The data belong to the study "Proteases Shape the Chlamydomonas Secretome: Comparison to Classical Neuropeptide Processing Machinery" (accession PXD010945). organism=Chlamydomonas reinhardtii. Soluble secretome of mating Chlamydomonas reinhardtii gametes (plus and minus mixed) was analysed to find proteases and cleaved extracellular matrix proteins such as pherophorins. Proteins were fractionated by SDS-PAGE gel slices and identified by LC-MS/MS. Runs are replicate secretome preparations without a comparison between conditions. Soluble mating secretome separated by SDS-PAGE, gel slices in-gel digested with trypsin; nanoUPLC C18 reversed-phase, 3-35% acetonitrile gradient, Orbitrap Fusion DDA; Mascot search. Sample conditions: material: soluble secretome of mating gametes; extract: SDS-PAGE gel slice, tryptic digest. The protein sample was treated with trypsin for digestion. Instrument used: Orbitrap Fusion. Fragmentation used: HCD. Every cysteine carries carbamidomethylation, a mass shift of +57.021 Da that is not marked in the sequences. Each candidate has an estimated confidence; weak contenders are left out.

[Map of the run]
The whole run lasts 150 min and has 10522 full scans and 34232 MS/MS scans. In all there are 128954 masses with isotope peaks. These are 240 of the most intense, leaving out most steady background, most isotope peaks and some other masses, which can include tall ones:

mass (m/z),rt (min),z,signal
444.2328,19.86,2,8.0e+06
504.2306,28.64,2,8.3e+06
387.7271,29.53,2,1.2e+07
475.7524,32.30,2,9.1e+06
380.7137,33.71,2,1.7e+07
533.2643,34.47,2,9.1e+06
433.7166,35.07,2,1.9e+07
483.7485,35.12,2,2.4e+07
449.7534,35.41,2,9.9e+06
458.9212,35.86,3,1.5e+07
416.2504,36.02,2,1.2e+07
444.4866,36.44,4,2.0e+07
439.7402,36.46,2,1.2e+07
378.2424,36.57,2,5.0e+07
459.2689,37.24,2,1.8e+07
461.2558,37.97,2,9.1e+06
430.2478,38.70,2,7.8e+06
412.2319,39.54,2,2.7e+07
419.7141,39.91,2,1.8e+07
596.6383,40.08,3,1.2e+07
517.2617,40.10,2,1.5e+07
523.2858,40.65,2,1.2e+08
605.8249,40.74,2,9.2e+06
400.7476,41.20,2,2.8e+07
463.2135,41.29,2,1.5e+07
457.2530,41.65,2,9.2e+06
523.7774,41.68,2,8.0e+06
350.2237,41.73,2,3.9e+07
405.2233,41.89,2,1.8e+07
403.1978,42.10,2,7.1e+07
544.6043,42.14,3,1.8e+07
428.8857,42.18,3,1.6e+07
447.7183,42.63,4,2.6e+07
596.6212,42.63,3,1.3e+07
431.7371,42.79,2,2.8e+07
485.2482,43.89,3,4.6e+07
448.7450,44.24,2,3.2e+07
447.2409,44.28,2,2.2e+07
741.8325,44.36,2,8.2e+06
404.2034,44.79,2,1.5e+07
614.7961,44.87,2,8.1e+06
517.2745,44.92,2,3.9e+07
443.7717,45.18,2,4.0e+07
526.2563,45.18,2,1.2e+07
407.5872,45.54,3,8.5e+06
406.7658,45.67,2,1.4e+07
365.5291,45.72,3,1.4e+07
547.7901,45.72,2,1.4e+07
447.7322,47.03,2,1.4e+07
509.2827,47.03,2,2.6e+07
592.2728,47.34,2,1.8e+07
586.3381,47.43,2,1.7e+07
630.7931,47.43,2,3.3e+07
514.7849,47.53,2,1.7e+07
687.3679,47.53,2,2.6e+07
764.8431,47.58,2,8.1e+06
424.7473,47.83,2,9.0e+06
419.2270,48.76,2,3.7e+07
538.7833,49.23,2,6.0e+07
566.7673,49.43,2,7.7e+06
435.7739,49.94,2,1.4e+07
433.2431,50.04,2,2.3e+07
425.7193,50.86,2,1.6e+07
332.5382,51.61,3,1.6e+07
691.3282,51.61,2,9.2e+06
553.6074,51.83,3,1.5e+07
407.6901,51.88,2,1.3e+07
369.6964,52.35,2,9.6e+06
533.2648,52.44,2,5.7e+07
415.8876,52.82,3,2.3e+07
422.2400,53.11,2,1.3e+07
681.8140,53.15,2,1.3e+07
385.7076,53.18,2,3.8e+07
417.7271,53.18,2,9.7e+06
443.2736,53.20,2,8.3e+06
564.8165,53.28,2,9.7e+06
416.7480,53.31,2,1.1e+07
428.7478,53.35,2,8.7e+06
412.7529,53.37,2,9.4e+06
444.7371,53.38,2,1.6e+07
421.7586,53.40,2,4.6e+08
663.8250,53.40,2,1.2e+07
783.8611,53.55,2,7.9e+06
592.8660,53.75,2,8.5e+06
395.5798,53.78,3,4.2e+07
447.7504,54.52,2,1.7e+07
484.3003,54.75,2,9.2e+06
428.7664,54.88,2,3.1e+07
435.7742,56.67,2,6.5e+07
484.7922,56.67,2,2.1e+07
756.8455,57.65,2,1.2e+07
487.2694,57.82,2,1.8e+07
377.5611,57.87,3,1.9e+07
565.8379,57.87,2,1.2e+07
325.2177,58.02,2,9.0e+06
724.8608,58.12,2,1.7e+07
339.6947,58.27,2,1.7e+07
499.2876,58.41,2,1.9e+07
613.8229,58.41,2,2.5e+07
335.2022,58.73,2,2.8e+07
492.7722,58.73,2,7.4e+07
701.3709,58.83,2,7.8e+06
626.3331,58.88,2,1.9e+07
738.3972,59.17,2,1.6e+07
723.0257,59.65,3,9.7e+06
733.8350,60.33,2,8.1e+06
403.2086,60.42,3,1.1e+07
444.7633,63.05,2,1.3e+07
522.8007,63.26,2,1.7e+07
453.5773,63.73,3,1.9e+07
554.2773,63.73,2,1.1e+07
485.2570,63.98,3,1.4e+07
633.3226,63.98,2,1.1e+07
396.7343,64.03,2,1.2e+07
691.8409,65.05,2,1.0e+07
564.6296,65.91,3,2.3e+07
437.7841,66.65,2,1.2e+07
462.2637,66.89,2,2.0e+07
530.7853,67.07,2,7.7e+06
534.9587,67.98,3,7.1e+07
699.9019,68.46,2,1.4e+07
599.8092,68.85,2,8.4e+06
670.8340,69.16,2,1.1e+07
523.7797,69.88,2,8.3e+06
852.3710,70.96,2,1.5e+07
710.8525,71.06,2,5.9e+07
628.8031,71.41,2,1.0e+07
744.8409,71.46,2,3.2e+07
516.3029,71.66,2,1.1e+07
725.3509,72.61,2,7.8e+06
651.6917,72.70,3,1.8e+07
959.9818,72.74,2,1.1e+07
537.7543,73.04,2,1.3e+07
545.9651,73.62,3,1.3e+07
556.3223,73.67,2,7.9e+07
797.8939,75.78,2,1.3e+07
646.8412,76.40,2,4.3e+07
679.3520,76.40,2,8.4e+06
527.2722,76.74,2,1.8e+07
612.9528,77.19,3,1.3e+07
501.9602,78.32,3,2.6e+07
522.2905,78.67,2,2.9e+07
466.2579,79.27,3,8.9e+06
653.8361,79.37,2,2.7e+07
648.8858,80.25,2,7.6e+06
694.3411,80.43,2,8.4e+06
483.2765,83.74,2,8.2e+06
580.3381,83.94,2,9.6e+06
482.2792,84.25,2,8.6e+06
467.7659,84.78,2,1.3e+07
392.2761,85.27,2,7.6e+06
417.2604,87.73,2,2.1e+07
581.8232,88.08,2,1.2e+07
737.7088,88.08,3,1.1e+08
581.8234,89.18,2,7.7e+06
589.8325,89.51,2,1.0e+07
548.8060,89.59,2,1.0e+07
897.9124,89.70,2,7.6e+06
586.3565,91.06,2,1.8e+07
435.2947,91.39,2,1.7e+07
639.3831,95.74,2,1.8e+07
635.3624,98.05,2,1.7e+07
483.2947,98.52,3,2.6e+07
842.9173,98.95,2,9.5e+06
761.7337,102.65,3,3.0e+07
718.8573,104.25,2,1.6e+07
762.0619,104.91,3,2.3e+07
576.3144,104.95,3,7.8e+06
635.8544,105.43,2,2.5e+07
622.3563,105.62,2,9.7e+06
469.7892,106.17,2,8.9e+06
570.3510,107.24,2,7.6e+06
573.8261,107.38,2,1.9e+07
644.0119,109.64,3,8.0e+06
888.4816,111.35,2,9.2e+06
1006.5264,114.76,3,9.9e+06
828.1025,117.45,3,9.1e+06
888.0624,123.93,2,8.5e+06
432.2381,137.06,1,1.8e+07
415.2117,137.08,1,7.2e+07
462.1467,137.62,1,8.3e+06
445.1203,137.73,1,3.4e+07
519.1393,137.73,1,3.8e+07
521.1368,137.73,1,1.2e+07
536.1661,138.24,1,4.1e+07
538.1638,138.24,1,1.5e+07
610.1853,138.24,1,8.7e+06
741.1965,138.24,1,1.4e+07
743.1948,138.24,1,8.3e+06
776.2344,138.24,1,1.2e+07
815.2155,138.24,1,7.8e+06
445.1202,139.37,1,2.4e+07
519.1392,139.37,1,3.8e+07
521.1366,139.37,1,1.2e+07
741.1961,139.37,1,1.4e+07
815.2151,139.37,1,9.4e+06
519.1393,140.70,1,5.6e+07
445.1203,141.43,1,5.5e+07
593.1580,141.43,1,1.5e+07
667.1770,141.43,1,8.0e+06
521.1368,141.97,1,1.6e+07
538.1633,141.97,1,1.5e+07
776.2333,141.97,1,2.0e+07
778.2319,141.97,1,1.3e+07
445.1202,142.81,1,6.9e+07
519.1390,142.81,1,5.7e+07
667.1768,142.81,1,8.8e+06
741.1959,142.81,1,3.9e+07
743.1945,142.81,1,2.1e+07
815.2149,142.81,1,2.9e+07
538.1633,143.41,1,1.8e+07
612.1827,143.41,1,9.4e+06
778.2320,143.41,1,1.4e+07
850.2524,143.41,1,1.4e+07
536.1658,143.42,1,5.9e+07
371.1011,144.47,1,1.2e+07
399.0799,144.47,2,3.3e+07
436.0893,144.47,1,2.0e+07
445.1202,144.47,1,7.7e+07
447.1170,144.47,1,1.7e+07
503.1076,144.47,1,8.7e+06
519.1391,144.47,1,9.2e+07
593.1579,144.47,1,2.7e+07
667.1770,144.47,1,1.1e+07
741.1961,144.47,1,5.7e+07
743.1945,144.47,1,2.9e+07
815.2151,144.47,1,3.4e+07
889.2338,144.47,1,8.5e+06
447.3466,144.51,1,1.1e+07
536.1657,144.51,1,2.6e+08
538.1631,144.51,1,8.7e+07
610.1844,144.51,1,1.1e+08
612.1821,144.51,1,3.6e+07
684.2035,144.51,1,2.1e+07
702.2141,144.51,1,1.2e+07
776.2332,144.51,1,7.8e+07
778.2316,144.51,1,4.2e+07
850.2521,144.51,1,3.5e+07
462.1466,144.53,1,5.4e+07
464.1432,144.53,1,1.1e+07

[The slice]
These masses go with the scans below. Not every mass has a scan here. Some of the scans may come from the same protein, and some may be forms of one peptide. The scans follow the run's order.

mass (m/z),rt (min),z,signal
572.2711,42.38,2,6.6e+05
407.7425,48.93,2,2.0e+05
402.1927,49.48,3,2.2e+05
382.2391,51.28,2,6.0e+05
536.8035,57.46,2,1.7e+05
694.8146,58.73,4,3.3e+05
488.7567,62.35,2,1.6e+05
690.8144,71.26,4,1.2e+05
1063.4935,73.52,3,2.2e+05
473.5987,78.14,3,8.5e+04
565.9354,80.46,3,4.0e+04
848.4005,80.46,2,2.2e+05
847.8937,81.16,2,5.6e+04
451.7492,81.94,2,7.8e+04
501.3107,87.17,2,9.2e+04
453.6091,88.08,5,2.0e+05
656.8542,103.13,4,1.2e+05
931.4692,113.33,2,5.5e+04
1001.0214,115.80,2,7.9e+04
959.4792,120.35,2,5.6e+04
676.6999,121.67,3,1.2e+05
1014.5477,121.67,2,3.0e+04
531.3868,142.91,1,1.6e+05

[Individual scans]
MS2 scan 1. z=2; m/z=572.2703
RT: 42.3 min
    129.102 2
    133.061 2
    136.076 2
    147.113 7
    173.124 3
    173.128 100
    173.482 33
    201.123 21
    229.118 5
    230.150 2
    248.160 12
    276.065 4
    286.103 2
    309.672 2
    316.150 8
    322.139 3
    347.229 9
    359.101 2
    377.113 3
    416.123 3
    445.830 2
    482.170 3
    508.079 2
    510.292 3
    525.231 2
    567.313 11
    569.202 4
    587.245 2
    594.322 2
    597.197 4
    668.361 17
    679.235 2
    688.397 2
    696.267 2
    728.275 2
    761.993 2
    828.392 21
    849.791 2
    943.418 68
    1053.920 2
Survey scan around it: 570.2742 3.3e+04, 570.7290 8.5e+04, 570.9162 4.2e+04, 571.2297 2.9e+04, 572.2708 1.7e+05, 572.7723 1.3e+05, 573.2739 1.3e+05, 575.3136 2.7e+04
ID: SLDCTGYVTK
Match probability: 99%
Protein: 3-oxoacyl-[acyl-carrier-protein] synthase (CHLRE_07g335300v5, A8JCK1)
Assignments: y1-18 = 129.10 | imm Y = 136.08 | y1 = 147.11 | a2 = 173.13 | b2 = 201.12 | internal-LD = 229.12 | y2-18 = 230.15 | y2 = 248.16 | internal-DC = 276.07 | b3 = 316.15 | internal-TGY = 322.14 | y3 = 347.23 | internal-DCT-18 = 359.10 | internal-DCT = 377.11 | internal-CTGY = 482.17 | y4 = 510.29 | y5 = 567.31 | y6 = 668.36 | y7 = 828.39 | y8 = 943.42

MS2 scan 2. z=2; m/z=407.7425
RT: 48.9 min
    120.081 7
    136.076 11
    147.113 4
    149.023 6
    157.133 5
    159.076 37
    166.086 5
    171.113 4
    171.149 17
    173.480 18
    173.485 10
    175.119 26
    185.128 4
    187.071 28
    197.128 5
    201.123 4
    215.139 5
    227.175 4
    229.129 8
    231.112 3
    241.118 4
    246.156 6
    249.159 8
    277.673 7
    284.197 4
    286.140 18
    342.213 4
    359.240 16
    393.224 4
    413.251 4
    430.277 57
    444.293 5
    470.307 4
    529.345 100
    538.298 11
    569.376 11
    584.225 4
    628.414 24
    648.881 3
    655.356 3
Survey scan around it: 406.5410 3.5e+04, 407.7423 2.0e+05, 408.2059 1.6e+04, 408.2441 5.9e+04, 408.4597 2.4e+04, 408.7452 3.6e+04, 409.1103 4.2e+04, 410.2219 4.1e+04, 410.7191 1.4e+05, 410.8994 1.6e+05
ID: DAVVALAR
Match probability: 99%
Protein: ADP-ribosylhydrolase ARH3 (CHLRE_06g278157v5, A0A2K3DNZ9)
Assignments: internal-AL-28 = 157.13 | a2 = 159.08 | internal-AV = 171.11 | y1 = 175.12 | internal-AL = 185.13 | b2 = 187.07 | y2-17 = 229.13 | y2 = 246.16 | internal-VAL = 284.20 | b3 = 286.14 | y3-17 = 342.21 | y3 = 359.24 | y4-17 = 413.25 | y4 = 430.28 | y5 = 529.35 | y6 = 628.41

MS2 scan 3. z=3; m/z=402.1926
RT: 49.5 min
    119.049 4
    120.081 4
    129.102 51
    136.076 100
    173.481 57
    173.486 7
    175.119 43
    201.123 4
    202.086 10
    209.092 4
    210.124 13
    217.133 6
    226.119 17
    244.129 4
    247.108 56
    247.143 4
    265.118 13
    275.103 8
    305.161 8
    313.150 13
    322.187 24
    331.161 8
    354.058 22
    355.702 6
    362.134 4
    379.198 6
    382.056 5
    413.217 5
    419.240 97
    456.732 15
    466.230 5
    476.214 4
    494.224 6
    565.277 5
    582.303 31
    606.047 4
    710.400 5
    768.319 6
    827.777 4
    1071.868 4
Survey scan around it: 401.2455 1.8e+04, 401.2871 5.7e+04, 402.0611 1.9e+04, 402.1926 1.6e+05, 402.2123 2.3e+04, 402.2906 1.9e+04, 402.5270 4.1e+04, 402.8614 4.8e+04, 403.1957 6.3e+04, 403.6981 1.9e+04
ID: EYSDKYPFR
Match probability: 99%
Protein: Uroporphyrinogen decarboxylase (CHLRE_02g073700v5, A8I9S9)
Assignments: imm F = 120.08 | imm Y = 136.08 | y1 = 175.12 | y3(2+) = 210.12 | internal-DK = 244.13 | a2 = 265.12 | b2-18 = 275.10 | y2-17 = 305.16 | internal-SDK-18 = 313.15 | y2 = 322.19 | internal-SDK = 331.16 | y5(2+) = 355.70 | b3-18 = 362.13 | y6(2+) = 413.22 | y3 = 419.24 | y7(2+) = 456.73 | internal-YSDK = 494.22 | y4-17 = 565.28 | y4 = 582.30 | y5 = 710.40 | b6-18 = 768.32

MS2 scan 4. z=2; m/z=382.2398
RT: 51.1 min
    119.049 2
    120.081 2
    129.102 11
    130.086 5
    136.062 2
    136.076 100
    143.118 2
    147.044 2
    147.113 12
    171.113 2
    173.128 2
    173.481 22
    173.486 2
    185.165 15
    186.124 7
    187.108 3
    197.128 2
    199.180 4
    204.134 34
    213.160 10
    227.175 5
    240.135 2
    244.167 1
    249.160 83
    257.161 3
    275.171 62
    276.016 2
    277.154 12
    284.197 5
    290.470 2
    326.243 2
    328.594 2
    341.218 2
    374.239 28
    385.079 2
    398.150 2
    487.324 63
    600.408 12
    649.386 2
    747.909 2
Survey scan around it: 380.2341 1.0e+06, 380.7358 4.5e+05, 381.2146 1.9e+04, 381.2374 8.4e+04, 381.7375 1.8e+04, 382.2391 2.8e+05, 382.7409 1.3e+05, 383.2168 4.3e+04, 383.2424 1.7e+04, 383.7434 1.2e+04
ID: YILVAGK
Match probability: 99%
Protein: 3-oxoacyl-[acyl-carrier-protein] synthase (CHLRE_07g335300v5, A8JCK1)
Assignments: y1-18 = 129.10 | y1-17 = 130.09 | imm Y = 136.08 | internal-VA-28 = 143.12 | y1 = 147.11 | internal-VA = 171.11 | internal-LV-28 = 185.17 | y2-18 = 186.12 | y2-17 = 187.11 | internal-IL-28 = 199.18 | y2 = 204.13 | internal-LV = 213.16 | internal-IL = 227.18 | y5(2+) = 244.17 | a2 = 249.16 | y3-18 = 257.16 | y3 = 275.17 | b2 = 277.15 | internal-LVA = 284.20 | internal-ILV = 326.24 | internal-LVAG = 341.22 | y4 = 374.24 | y5 = 487.32 | y6 = 600.41

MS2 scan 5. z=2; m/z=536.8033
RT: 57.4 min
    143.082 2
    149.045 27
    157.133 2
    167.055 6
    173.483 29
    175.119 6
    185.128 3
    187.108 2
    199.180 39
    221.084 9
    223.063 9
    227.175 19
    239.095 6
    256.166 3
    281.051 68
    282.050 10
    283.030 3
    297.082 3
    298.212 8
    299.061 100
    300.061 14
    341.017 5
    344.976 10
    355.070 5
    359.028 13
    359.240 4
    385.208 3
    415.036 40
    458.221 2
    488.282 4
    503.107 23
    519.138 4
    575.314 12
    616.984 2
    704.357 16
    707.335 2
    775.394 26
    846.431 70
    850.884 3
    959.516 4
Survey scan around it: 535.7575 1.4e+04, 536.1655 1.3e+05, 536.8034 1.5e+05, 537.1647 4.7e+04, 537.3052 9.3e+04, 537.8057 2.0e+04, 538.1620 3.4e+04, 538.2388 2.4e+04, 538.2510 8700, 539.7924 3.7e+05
ID: LLAAESEALR
Match probability: 99%
Protein: a variant or close relative of Peptidase M16C associated domain-containing protein (CHLRE_01g020918v5, A0A2K3E651)
Assignments: y1 = 175.12 | a2 = 199.18 | b2 = 227.18 | internal-LAA = 256.17 | b3 = 298.21 | y3 = 359.24 | internal-LAAE = 385.21 | y4 = 488.28 | y5 = 575.31 | y6 = 704.36 | y7 = 775.39 | y8 = 846.43 | y9 = 959.52

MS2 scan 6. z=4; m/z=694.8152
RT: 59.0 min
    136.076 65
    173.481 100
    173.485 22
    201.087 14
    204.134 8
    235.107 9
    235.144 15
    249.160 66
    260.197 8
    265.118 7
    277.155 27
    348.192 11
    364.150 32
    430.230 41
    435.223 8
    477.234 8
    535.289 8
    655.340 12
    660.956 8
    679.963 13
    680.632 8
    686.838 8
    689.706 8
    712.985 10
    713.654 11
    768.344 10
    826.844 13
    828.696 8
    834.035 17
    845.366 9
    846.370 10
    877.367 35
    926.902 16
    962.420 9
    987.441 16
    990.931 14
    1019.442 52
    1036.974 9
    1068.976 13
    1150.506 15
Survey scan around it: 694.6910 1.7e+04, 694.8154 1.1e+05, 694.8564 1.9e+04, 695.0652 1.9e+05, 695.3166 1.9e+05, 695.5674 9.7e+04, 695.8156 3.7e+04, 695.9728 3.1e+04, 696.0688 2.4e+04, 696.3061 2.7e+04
ID: IYAEYVGGAVTCDAHHM(+15.99)TEPQPEGK
Match probability: 99%
Protein: 3-oxoacyl-[acyl-carrier-protein] synthase (CHLRE_07g335300v5, A8JCK1)
Assignments: imm Y = 136.08 | internal-AE = 201.09 | y2 = 204.13 | internal-YA = 235.11 | a2 = 249.16 | b2 = 277.16 | b3 = 348.19 | internal-YAE = 364.15 | y4 = 430.23 | b4 = 477.23 | y6 = 655.34 | y18(3+) = 660.96 | y19(3+) = 679.96 | y20(3+) = 712.99 | y14(2+) = 826.84 | y23(3+) = 834.04 | y15-64(2+) = 845.37 | y15(2+) = 877.37 | y16(2+) = 926.90 | y17(2+) = 962.42 | y19-64(2+) = 987.44 | y18(2+) = 990.93 | y19(2+) = 1019.44 | y20-64(2+) = 1036.97 | y20(2+) = 1068.98 | y21(2+) = 1150.51

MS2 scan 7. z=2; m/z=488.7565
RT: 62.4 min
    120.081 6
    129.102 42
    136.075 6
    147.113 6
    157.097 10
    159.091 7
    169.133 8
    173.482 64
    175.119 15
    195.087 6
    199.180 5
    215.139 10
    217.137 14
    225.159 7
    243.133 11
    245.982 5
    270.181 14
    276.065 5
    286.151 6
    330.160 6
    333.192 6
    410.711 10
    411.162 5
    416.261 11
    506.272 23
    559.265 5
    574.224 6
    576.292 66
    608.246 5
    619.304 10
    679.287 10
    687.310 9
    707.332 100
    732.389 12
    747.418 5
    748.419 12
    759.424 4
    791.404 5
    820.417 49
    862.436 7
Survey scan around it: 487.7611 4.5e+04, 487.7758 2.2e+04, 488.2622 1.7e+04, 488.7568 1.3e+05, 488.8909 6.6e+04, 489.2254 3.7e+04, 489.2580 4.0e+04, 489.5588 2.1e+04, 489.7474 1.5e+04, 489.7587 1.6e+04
ID: GVIMCLQR
Match probability: 99%
Protein: 3-oxoacyl-[acyl-carrier-protein] synthase (CHLRE_07g335300v5, A8JCK1)
Assignments: a2 = 129.10 | b2 = 157.10 | y1 = 175.12 | b3 = 270.18 | y2-17 = 286.15 | y6(2+) = 410.71 | y3 = 416.26 | y4-17 = 559.27 | y4 = 576.29 | y5 = 707.33 | y6 = 820.42
Likely co-fragmented peptide: SEGHYIVACDWK (3+), giving y1 = 147.11 | y2 = 333.19 | b4 = 411.16 | b5 = 574.22 | y4 = 608.25 | y5 = 679.29 | b6 = 687.31

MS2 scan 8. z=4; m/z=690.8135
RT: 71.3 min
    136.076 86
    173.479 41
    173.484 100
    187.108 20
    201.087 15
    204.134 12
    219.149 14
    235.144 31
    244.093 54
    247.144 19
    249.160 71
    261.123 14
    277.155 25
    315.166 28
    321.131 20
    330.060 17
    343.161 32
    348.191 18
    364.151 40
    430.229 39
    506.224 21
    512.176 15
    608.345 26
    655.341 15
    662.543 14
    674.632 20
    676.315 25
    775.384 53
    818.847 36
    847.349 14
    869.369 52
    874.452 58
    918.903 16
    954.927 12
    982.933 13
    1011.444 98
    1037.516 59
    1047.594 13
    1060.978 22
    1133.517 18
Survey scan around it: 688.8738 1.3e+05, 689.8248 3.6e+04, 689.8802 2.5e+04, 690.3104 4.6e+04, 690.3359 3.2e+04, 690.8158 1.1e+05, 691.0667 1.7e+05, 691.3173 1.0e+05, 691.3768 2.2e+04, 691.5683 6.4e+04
Relative to scan 6, this peptide measures about 16.01 Da lighter. Recurring here: that scan's b2, b3, y2, y4 and y6. Moved by the same mass, divided by the ion's charge: scan 6's y14(2+) to 818.85, y15(2+) to 869.37, y16(2+) to 918.90, y18(2+) to 982.93, y19(2+) to 1011.44.
ID: IYAEYVGGAVTCDAHHMTEPQPEGK
Match probability: 90%
Protein: 3-oxoacyl-[acyl-carrier-protein] synthase (CHLRE_07g335300v5, A8JCK1)
Assignments: imm Y = 136.08 | y2-17 = 187.11 | internal-AE = 201.09 | y2 = 204.13 | a2 = 249.16 | b2 = 277.16 | y3-18 = 315.17 | b3 = 348.19 | internal-YAE = 364.15 | y4 = 430.23 | y6 = 655.34 | y24(4+) = 662.54 | y19(3+) = 674.63 | y14(2+) = 818.85 | y15(2+) = 869.37 | y16(2+) = 918.90 | y18(2+) = 982.93 | y19(2+) = 1011.44 | y20(2+) = 1060.98
Likely co-fragmented peptide: GADVYVVDDADLK (2+), giving b3 = 244.09 | b4 = 343.16 | b5 = 506.22 | y6 = 676.32 | y7 = 775.38 | y8 = 874.45 | y9 = 1037.52

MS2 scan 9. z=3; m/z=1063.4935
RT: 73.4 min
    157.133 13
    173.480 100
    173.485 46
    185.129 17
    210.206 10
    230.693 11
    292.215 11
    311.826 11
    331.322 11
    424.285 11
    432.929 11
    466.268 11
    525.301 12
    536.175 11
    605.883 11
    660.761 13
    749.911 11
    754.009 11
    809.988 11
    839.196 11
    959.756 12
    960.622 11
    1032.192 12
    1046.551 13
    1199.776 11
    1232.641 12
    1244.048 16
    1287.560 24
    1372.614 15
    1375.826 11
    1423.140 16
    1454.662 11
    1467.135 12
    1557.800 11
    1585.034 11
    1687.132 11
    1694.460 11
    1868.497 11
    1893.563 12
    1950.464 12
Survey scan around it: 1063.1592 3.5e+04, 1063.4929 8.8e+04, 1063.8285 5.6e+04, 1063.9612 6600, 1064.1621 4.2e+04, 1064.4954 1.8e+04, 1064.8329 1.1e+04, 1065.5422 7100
ID: ALASTGLSASDVNYVNAHATSTQAGDM(+15.99)AEYR selected as M+1
Match probability: 60%
Protein: 3-oxoacyl-[acyl-carrier-protein] synthase (CHLRE_07g335300v5, A8JCK1), if the peptide is right
Assignments: a2 = 157.13 | b2 = 185.13 | y23(2+) = 1244.05 | y24(2+) = 1287.56 | y26(2+) = 1372.61 | y27(2+) = 1423.14

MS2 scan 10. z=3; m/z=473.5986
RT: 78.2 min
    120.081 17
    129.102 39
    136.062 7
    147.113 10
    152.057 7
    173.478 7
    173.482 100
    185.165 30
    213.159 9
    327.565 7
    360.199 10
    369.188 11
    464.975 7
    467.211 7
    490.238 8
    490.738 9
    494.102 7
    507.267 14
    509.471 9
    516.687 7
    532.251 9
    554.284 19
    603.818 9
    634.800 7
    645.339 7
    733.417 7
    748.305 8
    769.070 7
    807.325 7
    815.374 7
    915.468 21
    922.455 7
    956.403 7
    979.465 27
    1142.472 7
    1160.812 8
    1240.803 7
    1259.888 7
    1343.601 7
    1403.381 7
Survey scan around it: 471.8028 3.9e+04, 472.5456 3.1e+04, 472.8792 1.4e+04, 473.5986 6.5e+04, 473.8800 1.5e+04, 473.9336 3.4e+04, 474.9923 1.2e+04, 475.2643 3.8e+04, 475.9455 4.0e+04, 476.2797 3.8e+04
ID: LVVKPDM(+15.99)LFGQR
Match probability: 90%
Protein: ATP citrate synthase (CHLRE_05g241850v5, A0A2K3DSG7)
Assignments: imm F = 120.08 | a2 = 185.17 | b2 = 213.16 | y3 = 360.20 | y8(2+) = 490.24 | y8(2+) isotope = 490.74 | y4 = 507.27 | y9(2+) = 554.28 | y10(2+) = 603.82 | y8-64 = 915.47 | y8 = 979.47

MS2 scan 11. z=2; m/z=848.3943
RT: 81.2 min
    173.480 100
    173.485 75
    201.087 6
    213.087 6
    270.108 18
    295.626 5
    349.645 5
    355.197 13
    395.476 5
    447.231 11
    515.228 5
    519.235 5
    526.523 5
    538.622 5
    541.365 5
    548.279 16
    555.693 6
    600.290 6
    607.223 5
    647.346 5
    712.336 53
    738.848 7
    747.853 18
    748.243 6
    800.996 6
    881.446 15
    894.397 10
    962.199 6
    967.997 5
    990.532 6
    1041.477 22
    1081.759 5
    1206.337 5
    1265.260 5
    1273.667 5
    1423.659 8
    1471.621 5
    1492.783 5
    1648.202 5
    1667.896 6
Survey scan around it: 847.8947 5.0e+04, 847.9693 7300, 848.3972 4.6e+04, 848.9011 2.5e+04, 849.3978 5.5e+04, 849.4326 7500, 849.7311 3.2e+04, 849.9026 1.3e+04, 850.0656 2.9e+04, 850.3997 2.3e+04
ID: EAAPDGLCSFVTGTNR selected as M+1
Match probability: 90%
Protein: ADP-ribosylhydrolase ARH3 (CHLRE_06g278157v5, A0A2K3DNZ9)
Assignments: b2 = 201.09 | internal-PDG = 270.11 | y4 = 447.23 | y5 = 548.28 | y6 = 647.35 | y13(2+) = 712.34 | y14-18(2+) = 738.85 | y14(2+) = 747.85 | y8 = 881.45 | y9 = 1041.48 | y13 = 1423.66

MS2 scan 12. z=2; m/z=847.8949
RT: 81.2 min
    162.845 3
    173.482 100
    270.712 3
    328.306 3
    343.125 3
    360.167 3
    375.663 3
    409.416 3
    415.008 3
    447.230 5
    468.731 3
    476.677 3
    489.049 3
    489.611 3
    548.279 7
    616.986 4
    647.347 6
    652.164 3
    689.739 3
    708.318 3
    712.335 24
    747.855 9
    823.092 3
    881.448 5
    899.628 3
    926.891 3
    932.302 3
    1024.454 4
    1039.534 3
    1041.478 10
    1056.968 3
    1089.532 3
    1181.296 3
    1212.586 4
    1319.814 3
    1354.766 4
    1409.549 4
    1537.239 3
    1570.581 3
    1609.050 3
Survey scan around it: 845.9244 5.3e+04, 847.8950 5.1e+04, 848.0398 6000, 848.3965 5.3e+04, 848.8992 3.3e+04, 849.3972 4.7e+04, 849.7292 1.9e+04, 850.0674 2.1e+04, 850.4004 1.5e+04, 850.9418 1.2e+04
ID: EAAPDGLCSFVTGTNR
Match probability: 90%
Protein: ADP-ribosylhydrolase ARH3 (CHLRE_06g278157v5, A0A2K3DNZ9)
Assignments: y4 = 447.23 | y5 = 548.28 | y6 = 647.35 | y13(2+) = 712.34 | y14(2+) = 747.86 | y8 = 881.45 | y9-17 = 1024.45 | y9 = 1041.48

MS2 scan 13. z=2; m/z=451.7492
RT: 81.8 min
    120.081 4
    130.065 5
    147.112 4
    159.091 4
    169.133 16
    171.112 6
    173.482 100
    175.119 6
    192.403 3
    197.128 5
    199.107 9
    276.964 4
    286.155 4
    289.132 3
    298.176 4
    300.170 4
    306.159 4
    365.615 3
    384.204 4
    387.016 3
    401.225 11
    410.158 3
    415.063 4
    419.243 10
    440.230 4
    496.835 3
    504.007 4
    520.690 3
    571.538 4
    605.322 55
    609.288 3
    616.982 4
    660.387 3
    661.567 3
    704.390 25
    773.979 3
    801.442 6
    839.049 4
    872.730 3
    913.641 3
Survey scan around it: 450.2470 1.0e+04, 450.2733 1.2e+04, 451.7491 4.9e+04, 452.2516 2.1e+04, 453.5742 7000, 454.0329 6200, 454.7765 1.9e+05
ID: TPVWLMR
Match probability: 99%
Protein: Uroporphyrinogen decarboxylase (CHLRE_02g073700v5, A8I9S9)
Assignments: imm W = 159.09 | internal-PV-28 = 169.13 | a2 = 171.11 | y1 = 175.12 | internal-PV = 197.13 | b2 = 199.11 | internal-VW = 286.16 | y2-17 = 289.13 | b3 = 298.18 | internal-WL = 300.17 | y2 = 306.16 | y6(2+) = 401.23 | y3 = 419.24 | y4 = 605.32 | y5 = 704.39 | y6 = 801.44

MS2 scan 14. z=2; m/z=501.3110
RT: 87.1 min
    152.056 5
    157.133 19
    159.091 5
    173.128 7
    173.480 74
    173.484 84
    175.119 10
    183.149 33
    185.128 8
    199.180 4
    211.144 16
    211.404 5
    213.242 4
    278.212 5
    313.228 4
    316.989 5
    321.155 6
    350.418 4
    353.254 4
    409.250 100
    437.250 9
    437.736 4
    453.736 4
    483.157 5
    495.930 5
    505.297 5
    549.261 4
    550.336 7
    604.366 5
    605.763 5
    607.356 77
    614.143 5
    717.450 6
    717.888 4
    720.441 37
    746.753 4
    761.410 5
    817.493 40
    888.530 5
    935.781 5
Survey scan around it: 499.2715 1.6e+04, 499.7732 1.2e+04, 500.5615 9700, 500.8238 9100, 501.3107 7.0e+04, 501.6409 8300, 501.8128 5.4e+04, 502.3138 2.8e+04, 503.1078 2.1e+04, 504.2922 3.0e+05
ID: IAPLGLVYR
Match probability: 99%
Protein: ADP-ribosylhydrolase ARH3 (CHLRE_06g278157v5, A0A2K3DNZ9)
Assignments: a2 = 157.13 | y1 = 175.12 | internal-PL-28 = 183.15 | b2 = 185.13 | internal-PL = 211.14 | y2-17 = 321.16 | y7(2+) = 409.25 | y3 = 437.25 | y4 = 550.34 | y5 = 607.36 | y6 = 720.44 | y7 = 817.49 | y8 = 888.53

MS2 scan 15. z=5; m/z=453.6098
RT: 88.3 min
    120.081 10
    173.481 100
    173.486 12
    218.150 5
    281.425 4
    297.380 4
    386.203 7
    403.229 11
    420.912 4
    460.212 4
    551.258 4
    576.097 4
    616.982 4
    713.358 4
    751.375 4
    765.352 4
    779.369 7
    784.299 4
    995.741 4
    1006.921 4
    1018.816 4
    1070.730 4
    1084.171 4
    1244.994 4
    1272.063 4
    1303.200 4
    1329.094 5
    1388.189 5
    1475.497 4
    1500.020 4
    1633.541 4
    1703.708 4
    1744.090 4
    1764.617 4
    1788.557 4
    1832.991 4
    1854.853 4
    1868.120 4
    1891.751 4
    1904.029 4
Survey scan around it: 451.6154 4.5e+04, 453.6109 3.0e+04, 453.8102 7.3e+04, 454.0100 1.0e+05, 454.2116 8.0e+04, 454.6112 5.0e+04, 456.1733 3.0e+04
ID: unknown

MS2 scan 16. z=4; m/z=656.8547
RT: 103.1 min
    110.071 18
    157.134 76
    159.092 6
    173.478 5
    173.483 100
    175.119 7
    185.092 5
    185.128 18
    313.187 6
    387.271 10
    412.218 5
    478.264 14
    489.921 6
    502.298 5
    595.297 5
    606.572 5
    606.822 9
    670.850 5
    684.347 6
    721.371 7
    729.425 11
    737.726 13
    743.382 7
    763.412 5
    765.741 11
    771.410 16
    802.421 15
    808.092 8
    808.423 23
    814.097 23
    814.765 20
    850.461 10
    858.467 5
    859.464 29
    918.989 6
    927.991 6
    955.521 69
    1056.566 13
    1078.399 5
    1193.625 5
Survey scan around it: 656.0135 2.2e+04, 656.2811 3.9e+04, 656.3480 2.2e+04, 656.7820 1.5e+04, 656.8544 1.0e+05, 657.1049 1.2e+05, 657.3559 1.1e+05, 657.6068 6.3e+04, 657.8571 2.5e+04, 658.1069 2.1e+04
ID: AIQTGWLHPSINLHTPEAGVDLVR
Match probability: 99%
Protein: 3-oxoacyl-[acyl-carrier-protein] synthase (CHLRE_07g335300v5, A8JCK1)
Assignments: imm H = 110.07 | a2 = 157.13 | imm W = 159.09 | y1 = 175.12 | internal-PS = 185.09 | b2 = 185.13 | b3 = 313.19 | y3 = 387.27 | internal-PSIN = 412.22 | y9(2+) = 478.26 | y4 = 502.30 | y7 = 729.43 | y20(3+) = 737.73 | y21(3+) = 771.41 | y15-17(2+) = 802.42 | y22(3+) = 814.10 | y16-18(2+) = 850.46 | y8 = 858.47 | y16(2+) = 859.46 | y17-18(2+) = 918.99 | y17(2+) = 927.99 | y9 = 955.52 | y10 = 1056.57 | y11 = 1193.63

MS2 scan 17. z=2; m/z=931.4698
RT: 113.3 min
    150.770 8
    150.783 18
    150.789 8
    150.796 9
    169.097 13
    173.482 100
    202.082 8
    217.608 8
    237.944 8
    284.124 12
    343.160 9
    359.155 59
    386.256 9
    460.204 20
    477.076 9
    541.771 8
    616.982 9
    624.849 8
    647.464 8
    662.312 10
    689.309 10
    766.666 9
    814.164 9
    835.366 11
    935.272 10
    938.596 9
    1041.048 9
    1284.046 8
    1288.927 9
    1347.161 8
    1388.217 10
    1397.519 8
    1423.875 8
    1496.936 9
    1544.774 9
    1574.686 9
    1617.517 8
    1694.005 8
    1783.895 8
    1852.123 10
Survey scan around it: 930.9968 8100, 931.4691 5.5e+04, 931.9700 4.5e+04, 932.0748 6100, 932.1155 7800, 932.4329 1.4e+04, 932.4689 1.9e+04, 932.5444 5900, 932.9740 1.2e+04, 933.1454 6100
ID: SNSLNFNVLALTQTPADG
Match probability: 60%
Protein: Ubiquitin carboxyl-terminal hydrolase (CHLRE_03g194250v5, A0A2K3DYK1), if the peptide is right
Assignments: b2 = 202.08 | y4 = 359.16 | y5 = 460.20 | y7 = 689.31

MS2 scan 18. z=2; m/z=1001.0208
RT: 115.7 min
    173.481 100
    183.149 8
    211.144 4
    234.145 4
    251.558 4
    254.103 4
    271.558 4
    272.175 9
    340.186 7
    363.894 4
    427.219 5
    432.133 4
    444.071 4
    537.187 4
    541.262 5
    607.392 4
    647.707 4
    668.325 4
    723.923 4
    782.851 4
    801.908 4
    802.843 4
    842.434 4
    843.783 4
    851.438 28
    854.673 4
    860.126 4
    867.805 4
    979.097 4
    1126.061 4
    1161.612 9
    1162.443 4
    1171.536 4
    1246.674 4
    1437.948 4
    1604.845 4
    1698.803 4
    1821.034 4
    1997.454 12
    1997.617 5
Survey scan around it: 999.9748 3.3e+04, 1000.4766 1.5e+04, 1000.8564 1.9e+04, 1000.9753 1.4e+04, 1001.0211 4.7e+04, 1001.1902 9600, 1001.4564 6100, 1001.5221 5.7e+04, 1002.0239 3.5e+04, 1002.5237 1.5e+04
ID: WIPLESNPDVLNEFISK
Match probability: 90%
Protein: Ubiquitin carboxyl-terminal hydrolase (CHLRE_03g194250v5, A0A2K3DYK1)
Assignments: y2 = 234.15 | a2 = 272.18 | y15-18(2+) = 842.43 | y15(2+) = 851.44 | y10 = 1161.61 | y14 = 1604.85

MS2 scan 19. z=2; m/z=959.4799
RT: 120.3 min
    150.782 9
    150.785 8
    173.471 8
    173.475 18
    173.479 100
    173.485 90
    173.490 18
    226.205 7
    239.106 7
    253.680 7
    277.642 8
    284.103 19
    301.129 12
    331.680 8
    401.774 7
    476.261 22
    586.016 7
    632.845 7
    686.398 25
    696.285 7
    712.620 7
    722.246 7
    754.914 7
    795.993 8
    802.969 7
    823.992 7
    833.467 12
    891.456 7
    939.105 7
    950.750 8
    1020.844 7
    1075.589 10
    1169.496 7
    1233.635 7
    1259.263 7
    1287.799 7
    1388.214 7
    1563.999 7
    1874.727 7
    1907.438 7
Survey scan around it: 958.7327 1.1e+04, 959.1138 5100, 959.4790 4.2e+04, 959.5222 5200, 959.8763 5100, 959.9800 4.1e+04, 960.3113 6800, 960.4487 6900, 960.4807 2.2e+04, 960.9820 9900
ID: WNLDGQELEFPLPFGR
Match probability: 90%
Protein: ATP citrate synthase (CHLRE_05g241850v5, A0A2K3DSG7)
Assignments: b2-17 = 284.10 | b2 = 301.13 | y4 = 476.26 | y6 = 686.40 | y7 = 833.47 | y9 = 1075.59

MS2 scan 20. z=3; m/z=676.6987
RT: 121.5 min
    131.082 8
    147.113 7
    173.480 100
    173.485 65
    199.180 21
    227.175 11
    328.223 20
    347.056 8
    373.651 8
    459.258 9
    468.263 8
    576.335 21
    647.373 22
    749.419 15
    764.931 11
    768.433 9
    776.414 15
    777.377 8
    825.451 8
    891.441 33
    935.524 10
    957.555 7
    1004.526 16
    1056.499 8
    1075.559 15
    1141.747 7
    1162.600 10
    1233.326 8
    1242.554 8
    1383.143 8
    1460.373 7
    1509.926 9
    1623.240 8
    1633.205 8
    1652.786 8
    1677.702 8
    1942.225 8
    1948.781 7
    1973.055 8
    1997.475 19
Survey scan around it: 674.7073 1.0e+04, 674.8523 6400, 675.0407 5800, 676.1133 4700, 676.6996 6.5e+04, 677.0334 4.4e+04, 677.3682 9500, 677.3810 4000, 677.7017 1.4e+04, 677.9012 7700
ID: LLTPAEAAVSALDEATGASLK
Match probability: 99%
Protein: ATP citrate synthase (CHLRE_05g241850v5, A0A2K3DSG7)
Assignments: y1 = 147.11 | a2 = 199.18 | b2 = 227.18 | b3 = 328.22 | y6 = 576.34 | y7 = 647.37 | b8-18 = 749.42 | y8 = 776.41 | y9 = 891.44 | b10-18 = 935.52 | y10 = 1004.53 | y11 = 1075.56 | y12 = 1162.60

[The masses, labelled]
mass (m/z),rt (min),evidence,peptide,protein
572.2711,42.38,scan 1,SLDCTGYVTK,3-oxoacyl-[acyl-carrier-protein] synthase (A8JCK1)
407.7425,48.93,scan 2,DAVVALAR,ADP-ribosylhydrolase ARH3 (A0A2K3DNZ9)
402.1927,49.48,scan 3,EYSDKYPFR,Uroporphyrinogen decarboxylase (A8I9S9)
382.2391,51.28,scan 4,YILVAGK,3-oxoacyl-[acyl-carrier-protein] synthase (A8JCK1)
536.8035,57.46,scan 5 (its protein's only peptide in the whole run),LLAAESEALR,a variant or close relative of Peptidase M16C associated domain-containing protein (A0A2K3E651) (rests on one peptide)
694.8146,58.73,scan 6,IYAEYVGGAVTCDAHHM(+15.99)TEPQPEGK,3-oxoacyl-[acyl-carrier-protein] synthase (A8JCK1)
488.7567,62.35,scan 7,GVIMCLQR,3-oxoacyl-[acyl-carrier-protein] synthase (A8JCK1)
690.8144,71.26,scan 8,IYAEYVGGAVTCDAHHMTEPQPEGK,3-oxoacyl-[acyl-carrier-protein] synthase (A8JCK1)
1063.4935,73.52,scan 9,ALASTGLSASDVNYVNAHATSTQAGDM(+15.99)AEYR selected as M+1 (uncertain),"3-oxoacyl-[acyl-carrier-protein] synthase (A8JCK1), if the peptide is right"
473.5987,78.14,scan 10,LVVKPDM(+15.99)LFGQR,ATP citrate synthase (A0A2K3DSG7)
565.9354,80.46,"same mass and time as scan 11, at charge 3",EAAPDGLCSFVTGTNR selected as M+1,ADP-ribosylhydrolase ARH3 (A0A2K3DNZ9)
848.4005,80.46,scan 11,EAAPDGLCSFVTGTNR selected as M+1,ADP-ribosylhydrolase ARH3 (A0A2K3DNZ9)
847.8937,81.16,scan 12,EAAPDGLCSFVTGTNR,ADP-ribosylhydrolase ARH3 (A0A2K3DNZ9)
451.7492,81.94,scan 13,TPVWLMR,Uroporphyrinogen decarboxylase (A8I9S9)
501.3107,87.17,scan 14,IAPLGLVYR,ADP-ribosylhydrolase ARH3 (A0A2K3DNZ9)
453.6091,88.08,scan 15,unknown,-
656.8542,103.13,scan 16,AIQTGWLHPSINLHTPEAGVDLVR,3-oxoacyl-[acyl-carrier-protein] synthase (A8JCK1)
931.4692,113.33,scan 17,SNSLNFNVLALTQTPADG (uncertain),"Ubiquitin carboxyl-terminal hydrolase (A0A2K3DYK1), if the peptide is right"
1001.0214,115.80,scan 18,WIPLESNPDVLNEFISK,Ubiquitin carboxyl-terminal hydrolase (A0A2K3DYK1)
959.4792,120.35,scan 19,WNLDGQELEFPLPFGR,ATP citrate synthase (A0A2K3DSG7)
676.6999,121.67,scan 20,LLTPAEAAVSALDEATGASLK,ATP citrate synthase (A0A2K3DSG7)
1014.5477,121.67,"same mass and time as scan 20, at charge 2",LLTPAEAAVSALDEATGASLK,ATP citrate synthase (A0A2K3DSG7)
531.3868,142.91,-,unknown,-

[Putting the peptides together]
- Scans 1, 4, 6, 7, 8 and 16: 5 peptides of 3-oxoacyl-[acyl-carrier-protein] synthase (CHLRE_07g335300v5, A8JCK1). These scans cover residues 97-106, 118-124, 300-332 and 401-424 of its 459 residues. Scan 9 may belong here too.
- Scans 2, 11, 12 and 14: 3 peptides of ADP-ribosylhydrolase ARH3 (CHLRE_06g278157v5, A0A2K3DNZ9). These scans cover residues 90-105, 192-200 and 410-417 of its 426 residues.
- Scans 3 and 13: 2 peptides of Uroporphyrinogen decarboxylase (CHLRE_02g073700v5, A8I9S9). These scans cover residues 56-62 and 73-81 of its 398 residues.
- Scans 10, 19 and 20: 3 peptides of ATP citrate synthase (CHLRE_05g241850v5, A0A2K3DSG7). These scans cover residues 37-48 and 218-254 of its 417 residues.